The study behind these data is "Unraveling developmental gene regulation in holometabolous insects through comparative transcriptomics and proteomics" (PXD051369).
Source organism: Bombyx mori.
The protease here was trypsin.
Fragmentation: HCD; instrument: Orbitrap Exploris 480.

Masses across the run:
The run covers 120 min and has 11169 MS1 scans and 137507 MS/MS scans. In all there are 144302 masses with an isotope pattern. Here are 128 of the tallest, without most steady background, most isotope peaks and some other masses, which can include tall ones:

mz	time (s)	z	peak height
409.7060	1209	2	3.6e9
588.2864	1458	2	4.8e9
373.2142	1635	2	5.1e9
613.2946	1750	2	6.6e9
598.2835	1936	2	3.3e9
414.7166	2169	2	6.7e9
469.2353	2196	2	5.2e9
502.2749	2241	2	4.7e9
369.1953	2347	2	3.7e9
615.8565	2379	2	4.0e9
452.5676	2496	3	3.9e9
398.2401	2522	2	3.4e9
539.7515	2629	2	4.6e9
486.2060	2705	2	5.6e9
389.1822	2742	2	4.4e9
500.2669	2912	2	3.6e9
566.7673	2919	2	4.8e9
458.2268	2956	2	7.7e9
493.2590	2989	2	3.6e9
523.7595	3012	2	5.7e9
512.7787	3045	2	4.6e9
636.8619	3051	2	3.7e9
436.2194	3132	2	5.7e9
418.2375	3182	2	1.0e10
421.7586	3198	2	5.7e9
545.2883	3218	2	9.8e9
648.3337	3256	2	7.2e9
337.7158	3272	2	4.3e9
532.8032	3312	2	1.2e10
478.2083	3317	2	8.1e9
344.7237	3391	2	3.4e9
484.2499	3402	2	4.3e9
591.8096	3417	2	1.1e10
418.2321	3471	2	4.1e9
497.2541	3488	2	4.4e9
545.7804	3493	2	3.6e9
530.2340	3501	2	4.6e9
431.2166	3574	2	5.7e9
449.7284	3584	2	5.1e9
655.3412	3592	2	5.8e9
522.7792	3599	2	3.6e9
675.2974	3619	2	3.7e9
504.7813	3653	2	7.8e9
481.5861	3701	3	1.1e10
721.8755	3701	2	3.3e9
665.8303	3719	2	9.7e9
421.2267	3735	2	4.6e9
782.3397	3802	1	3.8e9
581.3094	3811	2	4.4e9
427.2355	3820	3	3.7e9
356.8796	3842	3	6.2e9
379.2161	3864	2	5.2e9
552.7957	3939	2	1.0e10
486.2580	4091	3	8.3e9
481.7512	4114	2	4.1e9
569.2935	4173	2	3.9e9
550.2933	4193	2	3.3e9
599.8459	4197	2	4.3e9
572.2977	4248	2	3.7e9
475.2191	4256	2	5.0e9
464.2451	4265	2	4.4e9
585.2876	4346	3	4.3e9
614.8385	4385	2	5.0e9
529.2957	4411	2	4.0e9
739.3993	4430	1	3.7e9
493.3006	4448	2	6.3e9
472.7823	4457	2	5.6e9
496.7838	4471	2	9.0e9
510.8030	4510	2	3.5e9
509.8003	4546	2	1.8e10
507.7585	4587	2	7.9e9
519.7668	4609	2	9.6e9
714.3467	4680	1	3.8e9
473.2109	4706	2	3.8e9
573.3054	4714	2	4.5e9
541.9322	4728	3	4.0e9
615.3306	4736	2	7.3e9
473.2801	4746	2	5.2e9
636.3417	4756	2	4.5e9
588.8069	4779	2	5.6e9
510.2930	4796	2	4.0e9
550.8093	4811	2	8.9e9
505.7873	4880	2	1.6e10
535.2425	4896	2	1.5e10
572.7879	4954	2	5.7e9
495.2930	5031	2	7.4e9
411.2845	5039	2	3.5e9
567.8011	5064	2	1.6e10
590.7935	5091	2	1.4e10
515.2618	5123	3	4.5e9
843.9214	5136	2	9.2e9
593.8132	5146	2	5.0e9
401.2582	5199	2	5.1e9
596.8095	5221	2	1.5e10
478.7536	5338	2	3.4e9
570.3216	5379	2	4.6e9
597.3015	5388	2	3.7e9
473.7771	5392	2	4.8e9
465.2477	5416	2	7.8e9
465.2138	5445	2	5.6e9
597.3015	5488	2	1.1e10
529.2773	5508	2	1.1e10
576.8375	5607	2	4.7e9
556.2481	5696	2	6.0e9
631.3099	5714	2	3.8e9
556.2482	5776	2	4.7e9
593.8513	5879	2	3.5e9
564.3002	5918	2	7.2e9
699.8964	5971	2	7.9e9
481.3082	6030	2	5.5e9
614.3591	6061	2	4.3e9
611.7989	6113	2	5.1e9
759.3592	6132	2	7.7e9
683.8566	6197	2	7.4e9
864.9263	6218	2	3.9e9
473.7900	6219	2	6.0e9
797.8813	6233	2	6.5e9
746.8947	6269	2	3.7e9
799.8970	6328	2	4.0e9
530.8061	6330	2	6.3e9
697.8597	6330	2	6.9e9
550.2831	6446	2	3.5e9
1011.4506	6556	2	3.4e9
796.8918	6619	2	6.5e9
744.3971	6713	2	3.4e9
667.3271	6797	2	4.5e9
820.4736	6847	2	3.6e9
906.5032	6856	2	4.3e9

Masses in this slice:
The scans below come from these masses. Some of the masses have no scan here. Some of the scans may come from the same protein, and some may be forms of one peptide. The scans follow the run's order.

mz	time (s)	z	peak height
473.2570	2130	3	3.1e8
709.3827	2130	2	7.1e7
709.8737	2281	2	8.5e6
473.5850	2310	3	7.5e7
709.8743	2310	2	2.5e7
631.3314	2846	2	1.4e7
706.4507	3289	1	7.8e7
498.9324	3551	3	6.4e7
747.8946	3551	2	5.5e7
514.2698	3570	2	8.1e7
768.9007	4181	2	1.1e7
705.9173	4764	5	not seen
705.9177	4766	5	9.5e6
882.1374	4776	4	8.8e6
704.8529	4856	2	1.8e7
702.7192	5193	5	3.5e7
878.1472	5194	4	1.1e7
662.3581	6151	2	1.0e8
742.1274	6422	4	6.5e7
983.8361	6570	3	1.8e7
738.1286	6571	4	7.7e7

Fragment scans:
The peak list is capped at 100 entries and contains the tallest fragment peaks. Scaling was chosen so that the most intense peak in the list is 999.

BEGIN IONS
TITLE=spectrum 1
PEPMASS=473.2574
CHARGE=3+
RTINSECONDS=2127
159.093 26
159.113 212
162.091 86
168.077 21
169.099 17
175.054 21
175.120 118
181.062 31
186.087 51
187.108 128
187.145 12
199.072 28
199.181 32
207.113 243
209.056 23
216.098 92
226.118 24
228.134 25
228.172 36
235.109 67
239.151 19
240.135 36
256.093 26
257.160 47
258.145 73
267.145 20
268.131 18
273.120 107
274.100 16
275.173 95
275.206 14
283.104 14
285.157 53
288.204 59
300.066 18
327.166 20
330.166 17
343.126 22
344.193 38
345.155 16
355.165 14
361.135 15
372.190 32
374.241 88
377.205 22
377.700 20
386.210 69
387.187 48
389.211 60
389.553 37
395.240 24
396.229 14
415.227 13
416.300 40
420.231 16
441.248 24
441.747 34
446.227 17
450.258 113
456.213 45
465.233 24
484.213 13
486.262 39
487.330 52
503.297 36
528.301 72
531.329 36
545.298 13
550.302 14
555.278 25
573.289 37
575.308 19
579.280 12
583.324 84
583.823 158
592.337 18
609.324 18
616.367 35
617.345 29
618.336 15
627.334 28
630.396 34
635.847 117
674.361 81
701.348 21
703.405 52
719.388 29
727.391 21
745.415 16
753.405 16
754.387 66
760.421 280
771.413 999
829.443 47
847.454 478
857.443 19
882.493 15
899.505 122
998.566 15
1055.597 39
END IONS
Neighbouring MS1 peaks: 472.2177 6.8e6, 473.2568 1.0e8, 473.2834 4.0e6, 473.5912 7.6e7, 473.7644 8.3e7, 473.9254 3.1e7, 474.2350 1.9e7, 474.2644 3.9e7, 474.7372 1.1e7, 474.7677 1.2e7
Top hit: FSQGVKPGNNTIR
Estimated probability: 99%
Source protein: Phenoloxidase subunit 1 (Q27451)
Ion assignments: 771.413: y(7), 207.113: a(2), 583.823: y(11)-NH3++, 899.505: y(8), 175.120: y(1), 635.847: y(12)++, 450.258: y(8)++, 273.120: int SQG, 216.098: int SQ, 583.324: y(11)-H2O++, 674.361: y(6), 528.301: y(10)++, 386.210: y(7)++, 235.109: b(2), 754.387: y(7)-NH3, 288.204: y(2), 285.157: int QGV, 186.087: int QG, 1055.597: y(10), 503.297: y(4), 228.172: int VK, 441.747: y(8)-NH3++, 372.190: int SQGV, 627.334: y(12)-NH3++, 441.248: y(8)-H2O++, 377.205: y(7)-H2O++, 377.700: y(7)-NH3++, 592.337: y(11)++, 345.155: b(3)-H2O, 753.405: y(7)-H2O, 484.213: int PGNNT

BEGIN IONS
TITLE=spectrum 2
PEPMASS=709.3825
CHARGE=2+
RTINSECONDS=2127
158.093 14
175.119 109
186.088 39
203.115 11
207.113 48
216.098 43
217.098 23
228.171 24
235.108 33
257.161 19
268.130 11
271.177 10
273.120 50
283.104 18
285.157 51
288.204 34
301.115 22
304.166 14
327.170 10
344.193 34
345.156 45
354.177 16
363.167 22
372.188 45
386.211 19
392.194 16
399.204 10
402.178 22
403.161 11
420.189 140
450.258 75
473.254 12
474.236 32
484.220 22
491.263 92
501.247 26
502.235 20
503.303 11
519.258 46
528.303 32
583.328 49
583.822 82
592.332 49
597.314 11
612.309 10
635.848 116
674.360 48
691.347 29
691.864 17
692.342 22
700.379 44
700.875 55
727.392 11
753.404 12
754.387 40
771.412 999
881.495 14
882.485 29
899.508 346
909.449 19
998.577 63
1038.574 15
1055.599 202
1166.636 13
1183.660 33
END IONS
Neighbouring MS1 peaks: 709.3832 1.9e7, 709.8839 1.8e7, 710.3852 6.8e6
Same neutral mass as scan 1, in a different charge state and at about the same time. Recurring here: scan 1's y(7), y(7)++, y(8), y(8)++, y(10), y(10)++, y(11)++ and y(12)++.
Top hit: FSQGVKPGNNTIR
Estimated probability: 99%
Source protein: Phenoloxidase subunit 1 (Q27451)
Ion assignments: 771.412: y(7), 899.508: y(8), 1055.599: y(10), 420.189: b(4), 635.848: y(12)++, 175.119: y(1), 491.263: a(5), 583.822: y(11)-NH3++, 450.258: y(8)++, 998.577: y(9), 700.875: prec-NH3++, 285.157: int QGV, 273.120: int SQG, 583.328: y(11)-H2O++, 592.332: y(11)++, 207.113: a(2), 674.360: y(6), 519.258: b(5), 372.188: int SQGV, 345.156: b(3)-H2O, 700.379: prec-H2O++, 216.098: int SQ, 754.387: y(7)-NH3, 186.088: int QG, 288.204: y(2), 235.108: b(2), 1183.660: y(11), 528.303: y(10)++, 882.485: y(8)-NH3, 501.247: b(5)-H2O, 228.171: int VK, 217.098: b(2)-H2O, 484.220: int PGNNT, 363.167: b(3), 402.178: b(4)-H2O, 502.235: b(5)-NH3, 386.211: y(7)++, 392.194: a(4), 1038.574: y(10)-NH3, 881.495: y(8)-H2O, 158.093: y(1)-NH3, 1166.636: y(11)-NH3, 753.404: y(7)-H2O, 403.161: b(4)-NH3, 271.177: y(2)-NH3

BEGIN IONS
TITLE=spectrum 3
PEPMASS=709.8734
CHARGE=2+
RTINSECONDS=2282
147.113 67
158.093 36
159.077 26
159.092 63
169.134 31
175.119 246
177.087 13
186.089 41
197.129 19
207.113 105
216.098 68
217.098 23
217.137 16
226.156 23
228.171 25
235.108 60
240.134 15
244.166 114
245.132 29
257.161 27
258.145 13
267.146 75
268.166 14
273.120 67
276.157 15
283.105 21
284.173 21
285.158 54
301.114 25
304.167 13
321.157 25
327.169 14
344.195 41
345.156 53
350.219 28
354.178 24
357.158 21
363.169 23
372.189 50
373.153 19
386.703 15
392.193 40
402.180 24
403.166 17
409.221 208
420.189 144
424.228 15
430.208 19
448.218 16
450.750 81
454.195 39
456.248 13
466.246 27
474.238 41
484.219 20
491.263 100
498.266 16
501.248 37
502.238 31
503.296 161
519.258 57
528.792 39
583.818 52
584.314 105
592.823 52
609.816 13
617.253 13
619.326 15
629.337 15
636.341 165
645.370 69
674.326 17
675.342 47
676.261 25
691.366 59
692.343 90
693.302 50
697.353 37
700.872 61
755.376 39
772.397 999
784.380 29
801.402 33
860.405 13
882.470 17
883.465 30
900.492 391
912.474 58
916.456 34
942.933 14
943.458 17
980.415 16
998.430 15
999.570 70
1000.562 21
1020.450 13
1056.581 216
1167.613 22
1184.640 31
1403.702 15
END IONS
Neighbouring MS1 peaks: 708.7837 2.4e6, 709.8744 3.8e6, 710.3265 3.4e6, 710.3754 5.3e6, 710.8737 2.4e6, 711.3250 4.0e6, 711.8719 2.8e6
Relative to scan 2, the neutral mass is about 0.98 Da heavier. The peaks in common include scan 2's b(2), b(3), b(4), b(5) and y(1). Moved by the same mass, divided by the ion's charge: scan 2's y(6) to 675.342, y(7) to 772.397, y(7)++ to 386.703, y(8) to 900.492, y(8)++ to 450.750.
Top hit: FSQGVKPGN(+0.98)NTIR
Estimated probability: 98%
Source protein: Phenoloxidase subunit 1 (Q27451)
Ion assignments: 772.397: y(7), 900.492: y(8), 175.119: y(1), 1056.581: y(10), 636.341: y(12)++, 503.296: y(4), 420.189: b(4), 207.113: a(2), 584.314: y(11)-NH3++, 491.263: a(5), 450.750: y(8)++, 216.098: int SQ, 273.120: int SQG, 700.872: prec-H2O++, 235.108: b(2), 519.258: b(5), 285.158: int QGV, 345.156: b(3)-H2O, 583.818: y(11)-H2O++, 592.823: y(11)++, 372.189: int SQGV, 675.342: y(6), 186.089: int QG, 392.193: a(4), 528.792: y(10)++, 755.376: y(7)-NH3, 501.248: b(5)-H2O, 158.093: y(1)-NH3, 916.456: b(9), 1184.640: y(11), 883.465: y(8)-NH3, 228.171: int VK, 402.180: b(4)-H2O, 217.098: b(2)-H2O, 226.156: int KP, 363.169: b(3), 1167.613: y(11)-NH3, 403.166: b(4)-NH3, 629.337: b(6)-H2O, 386.703: y(7)++

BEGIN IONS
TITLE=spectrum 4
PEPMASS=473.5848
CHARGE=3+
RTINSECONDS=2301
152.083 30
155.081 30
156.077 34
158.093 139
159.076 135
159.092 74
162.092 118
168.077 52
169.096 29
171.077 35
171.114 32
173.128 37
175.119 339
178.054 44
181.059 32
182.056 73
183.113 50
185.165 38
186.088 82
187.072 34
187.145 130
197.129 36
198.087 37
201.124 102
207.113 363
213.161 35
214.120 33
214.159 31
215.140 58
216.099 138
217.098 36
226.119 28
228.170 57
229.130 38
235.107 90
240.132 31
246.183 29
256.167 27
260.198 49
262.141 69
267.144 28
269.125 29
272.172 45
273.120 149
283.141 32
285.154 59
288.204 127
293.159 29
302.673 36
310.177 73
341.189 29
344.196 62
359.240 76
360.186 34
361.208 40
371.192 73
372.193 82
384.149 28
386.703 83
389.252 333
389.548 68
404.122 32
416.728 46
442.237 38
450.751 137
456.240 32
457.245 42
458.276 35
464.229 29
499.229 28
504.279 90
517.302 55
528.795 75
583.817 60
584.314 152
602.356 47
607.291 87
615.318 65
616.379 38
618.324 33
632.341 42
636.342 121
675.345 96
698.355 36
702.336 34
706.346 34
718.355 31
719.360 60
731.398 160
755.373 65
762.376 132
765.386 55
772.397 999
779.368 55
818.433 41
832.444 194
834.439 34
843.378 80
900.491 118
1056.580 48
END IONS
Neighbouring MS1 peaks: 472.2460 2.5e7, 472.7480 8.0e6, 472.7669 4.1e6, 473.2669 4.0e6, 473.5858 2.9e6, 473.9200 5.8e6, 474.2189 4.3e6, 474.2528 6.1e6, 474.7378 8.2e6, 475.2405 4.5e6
The same neutral mass as scan 3, in a different charge state and at about the same time. A modification may sit on another residue here, which would move the fragments between the two sites. Recurring here: scan 3's y(6), y(7), y(7)++, y(8), y(8)++, y(10), y(10)++ and y(12)++.
Top hit: FSQGVKPGNN(+0.98)TIR
Estimated probability: 98%
Source protein: Phenoloxidase subunit 1 (Q27451)
Ion assignments: 772.397: y(7), 207.113: a(2), 175.119: y(1), 389.252: y(3), 584.314: y(11)-NH3++, 273.120: int SQG, 158.093: y(1)-NH3, 216.099: int SQ, 450.751: y(8)++, 187.145: int TI-CO, 288.204: y(2), 636.342: y(12)++, 900.491: y(8), 675.345: y(6), 504.279: y(4), 235.107: b(2), 386.703: y(7)++, 186.088: int QG, 528.795: y(10)++, 755.373: y(7)-NH3, 583.817: y(11)-H2O++, 285.154: int QGV, 215.140: int TI, 228.170: int VK, 1056.580: y(10), 442.237: y(8)-NH3++, 198.087: int SQ-H2O, 217.098: b(2)-H2O, 197.129: int TI-H2O, 618.324: y(5), 155.081: int PG, 269.125: int PGN

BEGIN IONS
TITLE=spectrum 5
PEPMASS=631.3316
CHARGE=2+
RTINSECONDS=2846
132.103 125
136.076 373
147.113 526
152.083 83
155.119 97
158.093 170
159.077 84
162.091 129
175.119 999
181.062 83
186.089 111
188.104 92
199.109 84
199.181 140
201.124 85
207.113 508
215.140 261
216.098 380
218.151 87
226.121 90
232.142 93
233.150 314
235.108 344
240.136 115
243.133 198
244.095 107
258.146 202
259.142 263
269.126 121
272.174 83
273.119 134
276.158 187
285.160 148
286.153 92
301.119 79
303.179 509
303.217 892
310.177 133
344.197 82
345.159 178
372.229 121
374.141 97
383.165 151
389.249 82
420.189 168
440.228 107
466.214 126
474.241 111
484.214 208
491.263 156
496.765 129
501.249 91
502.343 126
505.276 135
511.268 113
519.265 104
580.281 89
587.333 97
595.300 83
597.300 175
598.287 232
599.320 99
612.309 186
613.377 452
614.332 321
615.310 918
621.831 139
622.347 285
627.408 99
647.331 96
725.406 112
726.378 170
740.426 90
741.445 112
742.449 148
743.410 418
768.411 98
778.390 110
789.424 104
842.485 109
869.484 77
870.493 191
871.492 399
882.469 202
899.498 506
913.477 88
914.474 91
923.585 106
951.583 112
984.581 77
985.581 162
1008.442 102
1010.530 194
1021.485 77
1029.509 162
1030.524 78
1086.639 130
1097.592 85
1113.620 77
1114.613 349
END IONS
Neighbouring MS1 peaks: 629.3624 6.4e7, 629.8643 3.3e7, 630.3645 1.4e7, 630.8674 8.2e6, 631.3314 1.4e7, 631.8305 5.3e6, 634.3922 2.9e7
Relative to scan 1, this peptide measures about 156.10 Da lighter. The peaks in common include that scan's b(2). Moved by the same mass: scan 1's y(2) to 132.103 (y(1) here), y(7) to 615.310 (y(6) here), y(8) to 743.410 (y(7) here), y(10) to 899.498 (y(9) here).
Top hit: FSQGVKPGNNTI
Estimated probability: 99%
Source protein: Phenoloxidase subunit 1 (Q27451)
Ion assignments: 615.310: y(6), 207.113: a(2), 899.498: y(9), 743.410: y(7), 235.108: b(2), 233.150: y(2), 215.140: y(2)-H2O, 598.287: y(6)-NH3, 484.214: int PGNNT, 882.469: y(9)-NH3, 1010.530: y(10)-NH3, 345.159: b(3)-H2O, 597.300: y(6)-H2O, 726.378: y(7)-NH3, 420.189: b(4), 1029.509: b(10), 491.263: a(5), 505.276: y(10)-H2O++, 273.119: int SQG, 132.103: y(1), 269.126: int PGN, 725.406: y(7)-H2O, 842.485: y(8), 519.265: b(5), 501.249: b(5)-H2O

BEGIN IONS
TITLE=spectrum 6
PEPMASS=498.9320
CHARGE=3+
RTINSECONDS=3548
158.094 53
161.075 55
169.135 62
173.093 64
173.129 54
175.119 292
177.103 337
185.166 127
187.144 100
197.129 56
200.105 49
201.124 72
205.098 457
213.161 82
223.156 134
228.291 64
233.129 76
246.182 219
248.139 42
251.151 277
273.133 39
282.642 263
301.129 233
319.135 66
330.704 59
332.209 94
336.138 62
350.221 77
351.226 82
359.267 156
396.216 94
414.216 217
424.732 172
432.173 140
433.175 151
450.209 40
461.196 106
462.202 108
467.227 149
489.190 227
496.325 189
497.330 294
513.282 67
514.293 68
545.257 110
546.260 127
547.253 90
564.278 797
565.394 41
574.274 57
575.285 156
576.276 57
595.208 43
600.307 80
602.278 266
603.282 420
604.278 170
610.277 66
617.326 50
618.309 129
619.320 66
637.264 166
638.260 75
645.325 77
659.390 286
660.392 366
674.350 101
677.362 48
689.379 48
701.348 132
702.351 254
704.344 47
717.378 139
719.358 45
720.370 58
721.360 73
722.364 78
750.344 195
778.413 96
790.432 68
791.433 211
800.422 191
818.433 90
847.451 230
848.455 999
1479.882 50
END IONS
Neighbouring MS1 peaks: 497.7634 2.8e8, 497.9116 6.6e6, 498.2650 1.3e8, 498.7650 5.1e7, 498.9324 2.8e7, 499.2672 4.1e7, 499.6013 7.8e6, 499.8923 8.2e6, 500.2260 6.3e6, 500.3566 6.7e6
Top hit: KSIDSSVTIPYER
Estimated probability: 99%
Source protein: Phenoloxidase subunit 1 (Q27451)
Ion assignments: 564.278: y(4), 175.119: y(1), 282.642: y(4)++, 800.422: b(8)-H2O, 467.227: y(3), 717.378: b(7), 618.309: b(6), 778.413: y(6), 547.253: y(4)-NH3, 818.433: b(8), 790.432: a(8), 158.094: y(1)-NH3, 677.362: y(5), 689.379: a(7)

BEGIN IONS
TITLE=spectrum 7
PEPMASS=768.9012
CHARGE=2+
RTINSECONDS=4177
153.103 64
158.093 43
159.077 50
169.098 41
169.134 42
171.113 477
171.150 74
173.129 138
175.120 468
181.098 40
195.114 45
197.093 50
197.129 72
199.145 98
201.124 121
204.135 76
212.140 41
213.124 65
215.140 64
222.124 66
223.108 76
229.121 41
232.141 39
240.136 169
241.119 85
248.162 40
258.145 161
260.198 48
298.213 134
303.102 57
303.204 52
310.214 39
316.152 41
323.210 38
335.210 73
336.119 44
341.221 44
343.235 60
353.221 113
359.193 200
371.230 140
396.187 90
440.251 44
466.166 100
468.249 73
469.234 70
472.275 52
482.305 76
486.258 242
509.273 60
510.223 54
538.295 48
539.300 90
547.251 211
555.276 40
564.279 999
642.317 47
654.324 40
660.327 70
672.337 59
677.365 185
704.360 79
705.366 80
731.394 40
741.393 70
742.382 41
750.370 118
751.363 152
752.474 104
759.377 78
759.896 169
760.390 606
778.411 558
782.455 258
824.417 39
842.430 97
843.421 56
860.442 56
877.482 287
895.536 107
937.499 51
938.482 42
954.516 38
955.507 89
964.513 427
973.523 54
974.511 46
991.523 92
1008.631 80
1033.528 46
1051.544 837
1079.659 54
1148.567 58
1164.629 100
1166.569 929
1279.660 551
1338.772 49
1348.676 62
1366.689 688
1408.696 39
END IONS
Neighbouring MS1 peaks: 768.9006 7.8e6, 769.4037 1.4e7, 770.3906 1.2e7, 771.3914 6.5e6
Relative to scan 6, the neutral mass is about 42.01 Da heavier. Recurring here: that scan's y(1), y(4), y(5) and y(6). Shifted by that mass: that scan's b(6) to 660.327, b(8) to 860.442.
Top hit: (+42.01)-KSIDSSVTIPYER
Estimated probability: 90%
Source protein: Phenoloxidase subunit 1 (Q27451)
Ion assignments: 564.279: y(4), 1166.569: y(10), 1051.544: y(9), 1366.689: y(12), 760.390: prec-NH3++, 778.411: y(6), 1279.660: y(11), 171.113: b(1), 175.120: y(1), 964.513: y(8), 877.482: y(7), 486.258: b(4), 547.251: y(4)-NH3, 677.365: y(5), 240.136: b(2)-H2O, 759.896: prec-H2O++, 258.145: b(2), 371.230: b(3), 173.129: int SI-CO, 201.124: int SI, 353.221: b(3)-H2O, 842.430: b(8)-H2O, 955.507: b(9)-H2O, 241.119: b(2)-NH3, 468.249: b(4)-H2O, 197.129: int TI-H2O, 660.327: b(6), 469.234: b(4)-NH3, 215.140: int TI, 1348.676: y(12)-H2O, 343.235: a(3), 1148.567: y(10)-H2O, 860.442: b(8), 973.523: b(9), 642.317: b(6)-H2O, 1033.528: y(9)-H2O, 158.093: y(1)-NH3, 229.121: int ID, 316.152: int SID, 555.276: b(5)-H2O

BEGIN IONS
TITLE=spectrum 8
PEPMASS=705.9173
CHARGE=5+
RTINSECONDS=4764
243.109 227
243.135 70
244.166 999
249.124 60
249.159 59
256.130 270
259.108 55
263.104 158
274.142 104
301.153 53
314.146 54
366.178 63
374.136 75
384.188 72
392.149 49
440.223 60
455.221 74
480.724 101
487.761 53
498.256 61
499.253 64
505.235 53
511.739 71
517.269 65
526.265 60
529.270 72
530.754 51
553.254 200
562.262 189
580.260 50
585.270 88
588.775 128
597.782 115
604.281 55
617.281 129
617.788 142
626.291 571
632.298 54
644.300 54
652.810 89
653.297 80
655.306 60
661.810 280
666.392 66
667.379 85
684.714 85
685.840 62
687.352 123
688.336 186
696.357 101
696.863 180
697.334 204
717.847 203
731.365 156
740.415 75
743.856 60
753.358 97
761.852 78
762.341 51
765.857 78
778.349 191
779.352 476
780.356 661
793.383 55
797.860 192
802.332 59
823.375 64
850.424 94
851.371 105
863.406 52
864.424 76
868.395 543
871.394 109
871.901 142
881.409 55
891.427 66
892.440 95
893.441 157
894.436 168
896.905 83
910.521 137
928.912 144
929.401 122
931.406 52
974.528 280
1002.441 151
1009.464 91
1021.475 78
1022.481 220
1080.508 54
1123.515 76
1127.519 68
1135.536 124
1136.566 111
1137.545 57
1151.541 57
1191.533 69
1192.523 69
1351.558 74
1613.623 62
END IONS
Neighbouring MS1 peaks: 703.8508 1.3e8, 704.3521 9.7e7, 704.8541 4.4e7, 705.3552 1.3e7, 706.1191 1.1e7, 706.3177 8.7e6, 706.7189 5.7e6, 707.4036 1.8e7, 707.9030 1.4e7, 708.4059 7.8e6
Top hit: NQADRPADPGTAGAAEFDFC(+57.02)GC(+57.02)GWPHHM(+15.99)LVPK
Estimated probability: 99%
Source protein: Phenoloxidase subunit 1 (Q27451)
Ion assignments: 244.166: y(2), 626.291: b(13)++, 868.395: b(8), 661.810: b(14)++, 974.528: y(8), 256.130: int PGT, 243.109: b(2), 1022.481: b(10), 697.334: b(15)++, 717.847: y(12)++, 553.254: b(11)-H2O++, 797.860: y(13)++, 562.262: b(11)++, 263.104: int FD, 731.365: int PHHM(+15.99)LV, 1002.441: y(16)++, 928.912: y(15)++, 871.901: y(14)++ M+1, 617.788: b(13)-H2O++ M+1, 617.281: b(13)-H2O++, 588.775: b(12)-H2O++, 929.401: b(26)+++, 597.782: b(12)++, 871.394: y(14)++, 851.371: b(8)-NH3, 753.358: b(7), 652.810: b(14)-H2O++, 585.270: b(5), 896.905: y(15)-CH4SO++, 653.297: b(14)-NH3++, 761.852: b(16)++, 765.857: y(13)-CH4SO++, 1123.515: b(11), 374.136: int EFD-H2O, 740.415: y(6), 384.188: int PGTAG, 511.739: b(10)++, 314.146: b(3), 632.298: int PHHM(+15.99)L, 487.761: y(8)++, 301.153: int TAGA, 392.149: int EFD

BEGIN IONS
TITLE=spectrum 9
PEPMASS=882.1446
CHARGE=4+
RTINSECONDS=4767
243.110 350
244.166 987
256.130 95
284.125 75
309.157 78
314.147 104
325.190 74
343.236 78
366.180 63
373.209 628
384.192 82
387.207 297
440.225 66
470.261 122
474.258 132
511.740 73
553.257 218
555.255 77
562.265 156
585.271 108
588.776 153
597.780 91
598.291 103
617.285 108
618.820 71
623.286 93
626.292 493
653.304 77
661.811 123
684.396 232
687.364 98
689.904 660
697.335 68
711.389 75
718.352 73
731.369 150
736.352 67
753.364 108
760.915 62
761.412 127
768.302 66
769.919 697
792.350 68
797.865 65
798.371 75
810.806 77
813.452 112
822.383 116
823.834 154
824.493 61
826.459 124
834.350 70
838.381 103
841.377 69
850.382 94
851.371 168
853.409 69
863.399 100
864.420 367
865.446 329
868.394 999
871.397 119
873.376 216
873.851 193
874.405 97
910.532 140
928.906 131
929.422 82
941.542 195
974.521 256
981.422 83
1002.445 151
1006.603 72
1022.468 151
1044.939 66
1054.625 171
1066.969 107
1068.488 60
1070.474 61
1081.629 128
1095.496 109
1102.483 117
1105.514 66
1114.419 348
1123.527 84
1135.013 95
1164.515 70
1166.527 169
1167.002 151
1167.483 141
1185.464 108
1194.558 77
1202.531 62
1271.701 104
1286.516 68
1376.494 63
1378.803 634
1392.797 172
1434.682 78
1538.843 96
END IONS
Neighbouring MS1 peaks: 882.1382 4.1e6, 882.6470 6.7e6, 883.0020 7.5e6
Same neutral mass as scan 8, at another charge and at about the same time. Shared peaks include scan 8's b(14)++, b(15)++, y(2), y(8), y(13)++, y(14)++, y(15)++ and y(16)++.
Top hit: NQADRPADPGTAGAAEFDFC(+57.02)GC(+57.02)GWPHHM(+15.99)LVPK
Estimated probability: 99%
Source protein: Phenoloxidase subunit 1 (Q27451)
Ion assignments: 868.394: b(8), 244.166: y(2), 626.292: b(13)++, 243.110: b(2), 974.521: y(8), 553.257: b(11)-H2O++, 1166.527: y(20)++, 851.371: b(8)-NH3, 562.265: b(11)++, 588.776: b(12)-H2O++, 1022.468: b(10), 1002.445: y(16)++, 731.369: int PHHM(+15.99)LV, 910.532: y(8)-CH4SO, 928.906: y(15)++, 661.811: b(14)++, 871.397: y(14)++, 1102.483: y(18)++, 753.364: b(7), 585.271: b(5), 617.285: b(13)-H2O++, 1066.969: y(17)++, 314.147: b(3), 256.130: int PGT, 850.382: b(8)-H2O, 597.780: b(12)++, 1123.527: b(11), 384.192: int PGTAG, 1434.682: y(12), 343.236: y(3), 653.304: b(14)-NH3++, 1194.558: b(12), 798.371: y(13)++ M+1, 284.125: int PAD, 511.740: b(10)++, 697.335: b(15)++, 736.352: b(7)-NH3, 440.225: int ADRP, 1105.514: b(11)-H2O, 797.865: y(13)++
Likely also present: ILC(+57.02)PNLIKEPITPEK (2+, m/z 883.00): 373.209: y(3), 387.207: b(3), 474.258: y(4), 684.396: y(6), 711.389: b(6), 1054.625: y(9), 1378.803: y(12), 1392.797: b(12)

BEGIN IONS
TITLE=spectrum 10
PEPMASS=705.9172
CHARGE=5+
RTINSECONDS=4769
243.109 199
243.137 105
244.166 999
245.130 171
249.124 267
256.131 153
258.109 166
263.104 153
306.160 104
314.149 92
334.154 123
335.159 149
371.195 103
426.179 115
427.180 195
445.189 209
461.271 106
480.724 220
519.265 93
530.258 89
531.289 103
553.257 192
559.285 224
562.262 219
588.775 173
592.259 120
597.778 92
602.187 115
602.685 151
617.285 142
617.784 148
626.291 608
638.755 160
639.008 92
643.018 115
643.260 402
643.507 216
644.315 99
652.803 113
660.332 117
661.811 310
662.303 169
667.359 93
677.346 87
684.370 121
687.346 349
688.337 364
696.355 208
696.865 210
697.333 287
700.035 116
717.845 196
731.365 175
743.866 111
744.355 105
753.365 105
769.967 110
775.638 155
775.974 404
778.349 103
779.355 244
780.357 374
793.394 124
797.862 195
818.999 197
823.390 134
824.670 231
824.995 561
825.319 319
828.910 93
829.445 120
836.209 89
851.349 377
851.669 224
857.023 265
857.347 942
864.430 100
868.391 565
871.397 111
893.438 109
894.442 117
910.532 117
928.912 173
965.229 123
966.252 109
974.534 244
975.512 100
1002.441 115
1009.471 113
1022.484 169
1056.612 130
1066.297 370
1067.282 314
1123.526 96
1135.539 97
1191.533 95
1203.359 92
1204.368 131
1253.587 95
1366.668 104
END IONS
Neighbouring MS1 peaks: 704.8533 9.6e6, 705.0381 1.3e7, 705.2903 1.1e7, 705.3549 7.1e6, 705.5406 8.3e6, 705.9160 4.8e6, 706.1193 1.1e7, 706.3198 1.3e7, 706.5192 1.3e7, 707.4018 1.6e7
The same neutral mass as scan 9, in a different charge state and at about the same time. Recurring here: that scan's b(14)++, b(15)++, y(2), y(8), y(13)++, y(14)++, y(15)++ and y(16)++.
Top hit: NQADRPADPGTAGAAEFDFC(+57.02)GC(+57.02)GWPHHM(+15.99)LVPK
Estimated probability: 99%
Source protein: Phenoloxidase subunit 1 (Q27451)
Ion assignments: 244.166: y(2), 626.291: b(13)++, 868.391: b(8), 661.811: b(14)++, 697.333: b(15)++, 974.534: y(8), 562.262: b(11)++, 243.109: b(2), 717.845: y(12)++, 797.862: y(13)++, 553.257: b(11)-H2O++, 731.365: int PHHM(+15.99)LV, 588.775: b(12)-H2O++, 928.912: y(15)++, 1022.484: b(10), 256.131: int PGT, 617.784: b(13)-NH3++, 617.285: b(13)-H2O++, 910.532: y(8)-CH4SO, 1002.441: y(16)++, 652.803: b(14)-H2O++, 871.397: y(14)++, 753.365: b(7), 1123.526: b(11), 597.778: b(12)++, 314.149: b(3)

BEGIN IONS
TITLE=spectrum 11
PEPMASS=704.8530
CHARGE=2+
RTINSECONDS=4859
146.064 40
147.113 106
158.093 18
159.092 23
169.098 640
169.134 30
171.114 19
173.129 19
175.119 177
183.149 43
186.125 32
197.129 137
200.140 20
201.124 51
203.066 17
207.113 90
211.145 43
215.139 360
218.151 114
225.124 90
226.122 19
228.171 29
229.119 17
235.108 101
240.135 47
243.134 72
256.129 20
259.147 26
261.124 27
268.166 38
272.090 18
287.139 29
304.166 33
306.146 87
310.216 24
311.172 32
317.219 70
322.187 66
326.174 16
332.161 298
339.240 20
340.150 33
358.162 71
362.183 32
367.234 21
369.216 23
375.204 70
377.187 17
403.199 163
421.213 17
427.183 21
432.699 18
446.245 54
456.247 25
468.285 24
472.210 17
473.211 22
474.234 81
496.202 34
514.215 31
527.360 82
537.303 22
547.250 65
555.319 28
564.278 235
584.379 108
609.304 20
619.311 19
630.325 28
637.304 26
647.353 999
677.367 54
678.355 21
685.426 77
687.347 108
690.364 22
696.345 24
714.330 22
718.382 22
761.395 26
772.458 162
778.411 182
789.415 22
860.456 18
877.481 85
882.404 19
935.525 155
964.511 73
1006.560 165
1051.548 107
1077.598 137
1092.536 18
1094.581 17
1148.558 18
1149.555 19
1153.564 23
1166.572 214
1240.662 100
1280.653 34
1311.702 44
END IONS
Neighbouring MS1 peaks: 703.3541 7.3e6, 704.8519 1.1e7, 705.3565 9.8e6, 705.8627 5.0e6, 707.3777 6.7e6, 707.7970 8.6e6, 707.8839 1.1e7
Relative to scan 7, the neutral mass is about 128.10 Da lighter. Shared peaks include scan 7's y(1), y(4), y(5), y(6), y(7), y(8), y(9) and y(10). Moved by the same mass: that scan's b(3) to 243.134 (b(2) here), b(4) to 358.162 (b(3) here).
Top hit: (+42.01)-SIDSSVTIPYER
Estimated probability: 75%
Source protein: Phenoloxidase subunit 1 (Q27451), if the peptide is right
Ion assignments: 215.139: a(2), 564.278: y(4), 1166.572: y(10), 778.411: y(6), 175.119: y(1), 1051.548: y(9), 225.124: b(2)-H2O, 877.481: y(7), 964.511: y(8), 243.134: b(2), 358.162: b(3), 547.250: y(4)-NH3, 677.367: y(5), 340.150: b(3)-H2O, 514.215: b(5)-H2O, 287.139: y(2)-NH3, 696.345: prec-NH3++, 714.330: b(7)-H2O, 427.183: b(4)-H2O, 1149.555: y(10)-NH3, 158.093: y(1)-NH3, 1148.558: y(10)-H2O, 860.456: y(7)-NH3

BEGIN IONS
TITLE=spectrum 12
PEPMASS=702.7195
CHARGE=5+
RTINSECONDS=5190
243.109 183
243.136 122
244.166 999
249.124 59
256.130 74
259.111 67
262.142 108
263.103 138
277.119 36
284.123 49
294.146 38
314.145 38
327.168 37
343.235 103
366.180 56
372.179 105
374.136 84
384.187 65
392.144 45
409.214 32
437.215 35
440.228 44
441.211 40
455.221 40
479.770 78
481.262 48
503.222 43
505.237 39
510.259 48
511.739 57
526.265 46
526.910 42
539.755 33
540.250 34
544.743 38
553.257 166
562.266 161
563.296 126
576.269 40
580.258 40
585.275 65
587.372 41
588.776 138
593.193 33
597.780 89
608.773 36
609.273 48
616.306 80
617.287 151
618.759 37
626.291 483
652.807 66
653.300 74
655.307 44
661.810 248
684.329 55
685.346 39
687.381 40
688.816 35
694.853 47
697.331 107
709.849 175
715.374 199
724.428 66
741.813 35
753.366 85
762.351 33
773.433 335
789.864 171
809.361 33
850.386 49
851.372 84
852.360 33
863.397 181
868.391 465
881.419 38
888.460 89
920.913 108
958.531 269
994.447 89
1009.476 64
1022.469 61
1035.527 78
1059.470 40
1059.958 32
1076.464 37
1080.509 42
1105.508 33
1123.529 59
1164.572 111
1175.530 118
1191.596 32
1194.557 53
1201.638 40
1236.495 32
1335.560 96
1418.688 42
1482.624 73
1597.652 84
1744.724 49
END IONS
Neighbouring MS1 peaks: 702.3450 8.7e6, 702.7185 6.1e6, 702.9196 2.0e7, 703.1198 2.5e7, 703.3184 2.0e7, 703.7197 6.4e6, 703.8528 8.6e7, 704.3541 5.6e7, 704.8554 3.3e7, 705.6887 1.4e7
Compared with scan 9, this peptide measures about 15.99 Da lighter. Shared peaks include scan 9's b(11)++, b(12), b(12)++, b(13)++, b(14)++, b(15)++, y(2) and y(3). Moved by the same mass, divided by the ion's charge: scan 9's y(8) to 958.531, y(12) to 1418.688, y(13)++ to 789.864, y(14)++ to 863.397, y(15)++ to 920.913.
Top hit: NQADRPADPGTAGAAEFDFC(+57.02)GC(+57.02)GWPHHMLVPK
Estimated probability: 99%
Source protein: Phenoloxidase subunit 1 (Q27451)
Ion assignments: 244.166: y(2), 626.291: b(13)++, 868.391: b(8), 958.531: y(8), 661.810: b(14)++, 715.374: int PHHMLV, 243.109: b(2), 863.397: y(14)++, 709.849: y(12)++, 789.864: y(13)++, 553.257: b(11)-H2O++, 562.266: b(11)++, 617.287: b(13)-H2O++, 263.103: int FD, 588.776: b(12)-H2O++, 920.913: y(15)++, 697.331: b(15)++, 372.179: int PHH, 343.235: y(3), 597.780: b(12)++, 994.447: y(16)++, 753.366: b(7), 374.136: int EFD-H2O, 851.372: b(8)-NH3, 616.306: int PHHML, 479.770: y(8)++, 256.130: int PGT, 653.300: b(14)-NH3++, 652.807: b(14)-H2O++, 724.428: y(6), 384.187: int PGTAG, 585.275: b(5), 1022.469: b(10), 249.124: int EF-CO, 1123.529: b(11), 511.739: b(10)++, 1194.557: b(12), 850.386: b(8)-H2O, 284.123: int PAD, 481.262: int HMLV, 392.144: int EFD, 440.228: int ADRP, 503.222: b(10)-NH3++, 1418.688: y(12), 526.910: y(13)+++, 1201.638: y(10), 314.145: b(3), 327.168: int PGTA, 277.119: int EF, 688.816: b(15)-NH3++, 1105.508: b(11)-H2O

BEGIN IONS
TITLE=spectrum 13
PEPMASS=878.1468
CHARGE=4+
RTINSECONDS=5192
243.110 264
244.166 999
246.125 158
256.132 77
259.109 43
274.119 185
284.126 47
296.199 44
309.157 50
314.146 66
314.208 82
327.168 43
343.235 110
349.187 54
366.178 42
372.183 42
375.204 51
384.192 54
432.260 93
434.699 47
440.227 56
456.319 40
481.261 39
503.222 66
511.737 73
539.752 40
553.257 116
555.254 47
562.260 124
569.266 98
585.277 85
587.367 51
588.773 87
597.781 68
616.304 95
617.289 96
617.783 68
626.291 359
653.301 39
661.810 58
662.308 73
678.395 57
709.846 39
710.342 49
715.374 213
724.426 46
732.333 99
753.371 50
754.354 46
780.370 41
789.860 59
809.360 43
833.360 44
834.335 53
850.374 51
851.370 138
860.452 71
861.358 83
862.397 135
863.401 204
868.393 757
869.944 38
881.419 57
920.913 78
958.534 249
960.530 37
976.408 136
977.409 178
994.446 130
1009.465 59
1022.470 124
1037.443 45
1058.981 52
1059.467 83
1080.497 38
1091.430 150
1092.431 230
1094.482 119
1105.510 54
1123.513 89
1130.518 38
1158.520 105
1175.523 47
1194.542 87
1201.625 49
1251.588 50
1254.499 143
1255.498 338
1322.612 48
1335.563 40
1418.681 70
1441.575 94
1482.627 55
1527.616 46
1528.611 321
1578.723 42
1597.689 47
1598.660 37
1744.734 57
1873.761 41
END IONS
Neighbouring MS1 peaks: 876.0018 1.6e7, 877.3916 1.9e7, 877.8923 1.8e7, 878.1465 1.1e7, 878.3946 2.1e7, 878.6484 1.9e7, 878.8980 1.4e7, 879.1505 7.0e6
The same neutral mass as scan 12, in a different charge state and at about the same time. The peaks in common include scan 12's y(8), y(10), y(12), y(12)++, y(13)++, y(14)++, y(15)++ and y(16)++.
Top hit: NQADRPADPGTAGAAEFDFC(+57.02)GC(+57.02)GWPHHMLVPK
Estimated probability: 99%
Source protein: Phenoloxidase subunit 1 (Q27451)
Ion assignments: 244.166: y(2), 868.393: b(8), 626.291: b(13)++, 243.110: b(2), 958.534: y(8), 715.374: int PHHMLV, 863.401: y(14)++, 851.370: b(8)-NH3, 994.446: y(16)++, 1022.470: b(10), 562.260: b(11)++, 1094.482: y(18)++, 553.257: b(11)-H2O++, 343.235: y(3), 1158.520: y(20)++, 617.289: b(13)-H2O++, 616.304: int PHHML, 1123.513: b(11), 1194.542: b(12), 588.773: b(12)-H2O++, 585.277: b(5), 920.913: y(15)++, 256.132: int PGT, 511.737: b(10)++, 662.308: b(14)++ M+1, 1418.681: y(12), 617.783: b(13)-NH3++, 597.781: b(12)++, 503.222: b(10)-NH3++, 314.146: b(3), 789.860: y(13)++, 661.810: b(14)++, 440.227: int ADRP, 1105.510: b(11)-H2O, 384.192: int PGTAG, 1058.981: y(17)++, 850.374: b(8)-H2O, 587.367: y(5), 1251.588: b(13), 753.371: b(7), 1201.625: y(10), 710.342: y(12)++ M+1, 1322.612: b(14), 434.699: b(8)++, 284.126: int PAD, 724.426: y(6), 1527.616: b(28)++, 1037.443: b(20)-H2O++, 327.168: int PGTA, 1578.723: y(13), 456.319: y(4), 709.846: y(12)++, 653.301: b(14)-NH3++, 481.261: int HMLV

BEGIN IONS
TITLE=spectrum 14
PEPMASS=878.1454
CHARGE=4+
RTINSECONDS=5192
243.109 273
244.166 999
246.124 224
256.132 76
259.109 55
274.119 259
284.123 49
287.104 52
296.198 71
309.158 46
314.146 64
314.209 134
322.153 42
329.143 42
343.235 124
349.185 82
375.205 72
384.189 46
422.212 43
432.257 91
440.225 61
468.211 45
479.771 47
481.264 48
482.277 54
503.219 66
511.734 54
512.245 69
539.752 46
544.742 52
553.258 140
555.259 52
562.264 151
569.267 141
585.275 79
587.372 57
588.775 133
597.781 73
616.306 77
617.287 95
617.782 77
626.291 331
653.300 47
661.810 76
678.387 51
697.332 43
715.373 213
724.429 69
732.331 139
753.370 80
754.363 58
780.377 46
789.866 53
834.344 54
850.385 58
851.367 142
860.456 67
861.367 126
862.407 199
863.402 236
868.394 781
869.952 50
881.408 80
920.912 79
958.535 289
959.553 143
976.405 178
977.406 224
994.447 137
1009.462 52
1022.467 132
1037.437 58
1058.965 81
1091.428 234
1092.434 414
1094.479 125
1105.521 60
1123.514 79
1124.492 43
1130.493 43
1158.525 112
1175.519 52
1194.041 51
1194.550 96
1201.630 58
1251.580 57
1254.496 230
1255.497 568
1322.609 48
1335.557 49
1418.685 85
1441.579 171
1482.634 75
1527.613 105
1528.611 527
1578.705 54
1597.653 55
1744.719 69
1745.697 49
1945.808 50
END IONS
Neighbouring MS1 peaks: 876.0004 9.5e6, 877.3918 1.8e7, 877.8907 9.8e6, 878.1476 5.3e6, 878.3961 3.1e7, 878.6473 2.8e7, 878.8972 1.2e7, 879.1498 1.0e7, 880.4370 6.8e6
The same precursor as scan 13 and at about the same time. Recurring here: scan 13's y(13), y(13)++, y(14)++, y(15)++, y(16)++, y(17)++, y(18)++ and y(20)++.
Top hit: NQADRPADPGTAGAAEFDFC(+57.02)GC(+57.02)GWPHHMLVPK
Estimated probability: 99%
Source protein: Phenoloxidase subunit 1 (Q27451)
Ion assignments: 244.166: y(2), 868.394: b(8), 626.291: b(13)++, 958.535: y(8), 243.109: b(2), 863.402: y(14)++, 715.373: int PHHMLV, 562.264: b(11)++, 851.367: b(8)-NH3, 553.258: b(11)-H2O++, 994.447: y(16)++, 588.775: b(12)-H2O++, 1022.467: b(10), 1094.479: y(18)++, 343.235: y(3), 1158.525: y(20)++, 1527.613: b(28)++, 1194.550: b(12), 617.287: b(13)-H2O++, 1418.685: y(12), 1058.965: y(17)++, 881.408: y(24)+++, 753.370: b(7), 585.275: b(5), 920.912: y(15)++, 1123.514: b(11), 616.306: int PHHML, 617.782: b(13)-NH3++, 256.132: int PGT, 661.810: b(14)++, 597.781: b(12)++, 724.429: y(6), 503.219: b(10)-NH3++, 314.146: b(3), 440.225: int ADRP, 1105.521: b(11)-H2O, 1201.630: y(10), 1037.437: b(20)-H2O++, 850.385: b(8)-H2O, 1251.580: b(13), 511.734: b(10)++, 1578.705: y(13), 789.866: y(13)++, 1194.041: y(21)++, 284.123: int PAD, 1322.609: b(14), 481.264: int HMLV, 653.300: b(14)-NH3++, 479.771: y(8)++, 384.189: int PGTAG, 697.332: b(15)++

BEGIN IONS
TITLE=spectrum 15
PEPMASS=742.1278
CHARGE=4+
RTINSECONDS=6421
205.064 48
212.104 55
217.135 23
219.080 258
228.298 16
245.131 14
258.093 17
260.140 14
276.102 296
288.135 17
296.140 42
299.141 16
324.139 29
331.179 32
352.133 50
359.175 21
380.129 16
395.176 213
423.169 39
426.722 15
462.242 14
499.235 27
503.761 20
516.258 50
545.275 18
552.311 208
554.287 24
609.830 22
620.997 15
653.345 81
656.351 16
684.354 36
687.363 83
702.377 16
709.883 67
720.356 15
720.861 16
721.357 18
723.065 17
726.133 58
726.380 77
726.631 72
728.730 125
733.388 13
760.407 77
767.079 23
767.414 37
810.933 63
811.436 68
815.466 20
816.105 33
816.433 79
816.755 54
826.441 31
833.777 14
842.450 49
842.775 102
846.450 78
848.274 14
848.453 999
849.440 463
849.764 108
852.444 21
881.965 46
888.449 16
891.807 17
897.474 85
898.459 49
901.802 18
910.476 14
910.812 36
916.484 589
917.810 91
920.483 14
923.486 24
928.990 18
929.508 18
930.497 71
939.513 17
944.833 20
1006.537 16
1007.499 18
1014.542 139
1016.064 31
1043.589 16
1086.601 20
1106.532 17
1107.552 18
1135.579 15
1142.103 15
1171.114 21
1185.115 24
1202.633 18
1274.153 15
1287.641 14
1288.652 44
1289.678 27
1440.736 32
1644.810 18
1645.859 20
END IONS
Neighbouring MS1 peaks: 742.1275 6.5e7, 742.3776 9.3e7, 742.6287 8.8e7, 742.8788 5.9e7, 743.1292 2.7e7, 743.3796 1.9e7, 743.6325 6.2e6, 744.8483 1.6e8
Top hit: AM(+15.99)GFPFDRPAPAATTLSDFLRPNMAVR
Estimated probability: 99%
Source protein: Phenoloxidase subunit 1 (Q27451)
Ion assignments: 848.453: y(23)+++, 916.484: y(25)+++, 276.102: b(3), 219.080: b(2), 395.176: a(4), 552.311: y(9)++, 1014.542: y(19)++, 728.730: y(20)+++, 897.474: y(24)+++, 687.363: y(6), 653.345: y(11)++, 816.433: y(22)+++ M+1, 846.450: y(15)++, 726.380: prec-CH4SO++++ M+1, 760.407: y(13)++, 726.631: prec-CH4SO++++ M+2, 930.497: y(17)++, 811.436: y(14)++ M+1, 709.883: y(12)++, 810.933: y(14)++, 726.133: prec-CH4SO++++, 212.104: b(3)-CH4SO, 352.133: int M(+15.99)GF, 516.258: int PFDR, 205.064: int M(+15.99)G, 881.965: y(16)++, 1288.652: y(11)-NH3, 423.169: b(4), 767.414: y(21)+++ M+1, 816.105: y(22)+++, 826.441: y(7)-NH3, 767.079: y(21)+++, 217.135: int FP-CO, 609.830: y(10)++, 359.175: b(4)-CH4SO, 1086.601: y(9)-NH3, 258.093: b(3)-H2O, 939.513: y(8)-NH3, 245.131: int FP

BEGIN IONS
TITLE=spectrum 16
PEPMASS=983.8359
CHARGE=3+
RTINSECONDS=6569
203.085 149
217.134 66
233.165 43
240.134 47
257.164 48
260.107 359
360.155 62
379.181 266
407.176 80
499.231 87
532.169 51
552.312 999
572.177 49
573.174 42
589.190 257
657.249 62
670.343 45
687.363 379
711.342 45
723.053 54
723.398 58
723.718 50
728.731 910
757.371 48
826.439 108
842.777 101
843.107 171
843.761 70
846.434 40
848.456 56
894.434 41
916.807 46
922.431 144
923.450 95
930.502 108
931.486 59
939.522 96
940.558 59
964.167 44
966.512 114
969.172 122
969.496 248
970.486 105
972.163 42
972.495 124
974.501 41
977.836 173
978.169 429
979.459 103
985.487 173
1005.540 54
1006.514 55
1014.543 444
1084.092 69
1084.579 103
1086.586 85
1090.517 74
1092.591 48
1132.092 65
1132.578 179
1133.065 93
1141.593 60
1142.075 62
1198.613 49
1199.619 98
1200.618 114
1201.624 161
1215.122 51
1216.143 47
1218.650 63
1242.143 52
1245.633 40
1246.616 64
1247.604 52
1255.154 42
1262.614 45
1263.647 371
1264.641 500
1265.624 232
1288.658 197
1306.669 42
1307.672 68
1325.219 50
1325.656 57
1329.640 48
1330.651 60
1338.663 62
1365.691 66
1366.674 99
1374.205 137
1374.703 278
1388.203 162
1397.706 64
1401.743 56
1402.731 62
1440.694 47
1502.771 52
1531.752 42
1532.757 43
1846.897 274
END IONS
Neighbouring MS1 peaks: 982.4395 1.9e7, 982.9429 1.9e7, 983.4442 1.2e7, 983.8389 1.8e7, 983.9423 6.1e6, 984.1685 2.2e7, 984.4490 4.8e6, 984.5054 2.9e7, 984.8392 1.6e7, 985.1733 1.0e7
Relative to scan 15, the neutral mass is about 16.00 Da lighter. Shared peaks include scan 15's y(6), y(9)++, y(17)++ and y(19)++. Shifted by that mass: scan 15's b(2) to 203.085, b(3) to 260.107, b(4) to 407.176.
Top hit: AMGFPFDRPAPAATTLSDFLRPNMAVR
Estimated probability: 99%
Source protein: Phenoloxidase subunit 1 (Q27451)
Ion assignments: 552.312: y(9)++, 1014.543: y(19)++, 978.169: prec-NH3+++, 687.363: y(6), 1263.647: y(23)-NH3++, 260.107: b(3), 1374.703: y(25)++ M+1, 1846.897: b(18), 379.181: a(4), 1288.658: y(11)-NH3, 977.836: prec-H2O+++, 1388.203: b(26)++, 1201.624: y(10)-NH3, 203.085: b(2), 922.431: b(8), 1374.205: y(25)++, 1200.618: y(10)-H2O, 826.439: y(7)-NH3, 930.502: y(17)++, 939.522: y(8)-NH3, 1086.586: y(9)-NH3, 407.176: b(4), 1090.517: b(10), 1084.092: y(20)-NH3++, 1365.691: y(25)-NH3++, 1132.092: b(21)++, 1218.650: y(10), 360.155: int PFD, 1338.663: b(25)++, 1141.593: y(21)-NH3++, 1330.651: b(13) M+1, 1401.743: y(12)-NH3, 1005.540: y(19)-H2O++, 1502.771: y(13)-NH3, 1215.122: y(22)-NH3++, 1092.591: y(20)++, 257.164: y(2)-NH3, 1329.640: b(13), 757.371: b(15)-H2O++, 240.134: int APA, 670.343: y(6)-NH3, 1532.757: b(15) M+1, 1531.752: b(15), 894.434: a(8)

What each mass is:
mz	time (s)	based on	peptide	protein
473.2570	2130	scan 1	FSQGVKPGNNTIR	Phenoloxidase subunit 1 (Q27451)
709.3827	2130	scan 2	FSQGVKPGNNTIR	Phenoloxidase subunit 1 (Q27451)
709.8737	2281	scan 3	FSQGVKPGN(+0.98)NTIR	Phenoloxidase subunit 1 (Q27451)
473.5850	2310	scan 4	FSQGVKPGNN(+0.98)TIR	Phenoloxidase subunit 1 (Q27451)
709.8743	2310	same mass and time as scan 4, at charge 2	FSQGVKPGNN(+0.98)TIR	Phenoloxidase subunit 1 (Q27451)
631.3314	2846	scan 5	FSQGVKPGNNTI	Phenoloxidase subunit 1 (Q27451)
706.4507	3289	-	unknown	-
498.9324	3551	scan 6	KSIDSSVTIPYER	Phenoloxidase subunit 1 (Q27451)
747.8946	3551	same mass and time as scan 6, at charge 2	KSIDSSVTIPYER	Phenoloxidase subunit 1 (Q27451)
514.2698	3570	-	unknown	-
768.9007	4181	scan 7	(+42.01)-KSIDSSVTIPYER	Phenoloxidase subunit 1 (Q27451)
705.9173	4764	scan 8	NQADRPADPGTAGAAEFDFC(+57.02)GC(+57.02)GWPHHM(+15.99)LVPK	Phenoloxidase subunit 1 (Q27451)
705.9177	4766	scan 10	NQADRPADPGTAGAAEFDFC(+57.02)GC(+57.02)GWPHHM(+15.99)LVPK	Phenoloxidase subunit 1 (Q27451)
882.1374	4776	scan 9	NQADRPADPGTAGAAEFDFC(+57.02)GC(+57.02)GWPHHM(+15.99)LVPK	Phenoloxidase subunit 1 (Q27451)
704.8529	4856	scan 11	(+42.01)-SIDSSVTIPYER (uncertain)	Phenoloxidase subunit 1 (Q27451), if the peptide is right
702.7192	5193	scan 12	NQADRPADPGTAGAAEFDFC(+57.02)GC(+57.02)GWPHHMLVPK	Phenoloxidase subunit 1 (Q27451)
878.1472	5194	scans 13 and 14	NQADRPADPGTAGAAEFDFC(+57.02)GC(+57.02)GWPHHMLVPK	Phenoloxidase subunit 1 (Q27451)
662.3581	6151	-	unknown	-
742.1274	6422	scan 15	AM(+15.99)GFPFDRPAPAATTLSDFLRPNMAVR	Phenoloxidase subunit 1 (Q27451)
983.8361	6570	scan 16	AMGFPFDRPAPAATTLSDFLRPNMAVR	Phenoloxidase subunit 1 (Q27451)
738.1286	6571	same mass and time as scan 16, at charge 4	AMGFPFDRPAPAATTLSDFLRPNMAVR	Phenoloxidase subunit 1 (Q27451)

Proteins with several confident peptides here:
- Scans 1, 2, 3, 4, 5, 6, 7, 8, 9, 10, 12, 13, 14, 15 and 16: 5 peptides of Phenoloxidase subunit 1 (Q27451). These scans cover residues 532-544, 546-558, 562-593 and 642-668 of its 685 residues. Scan 11 may belong here too.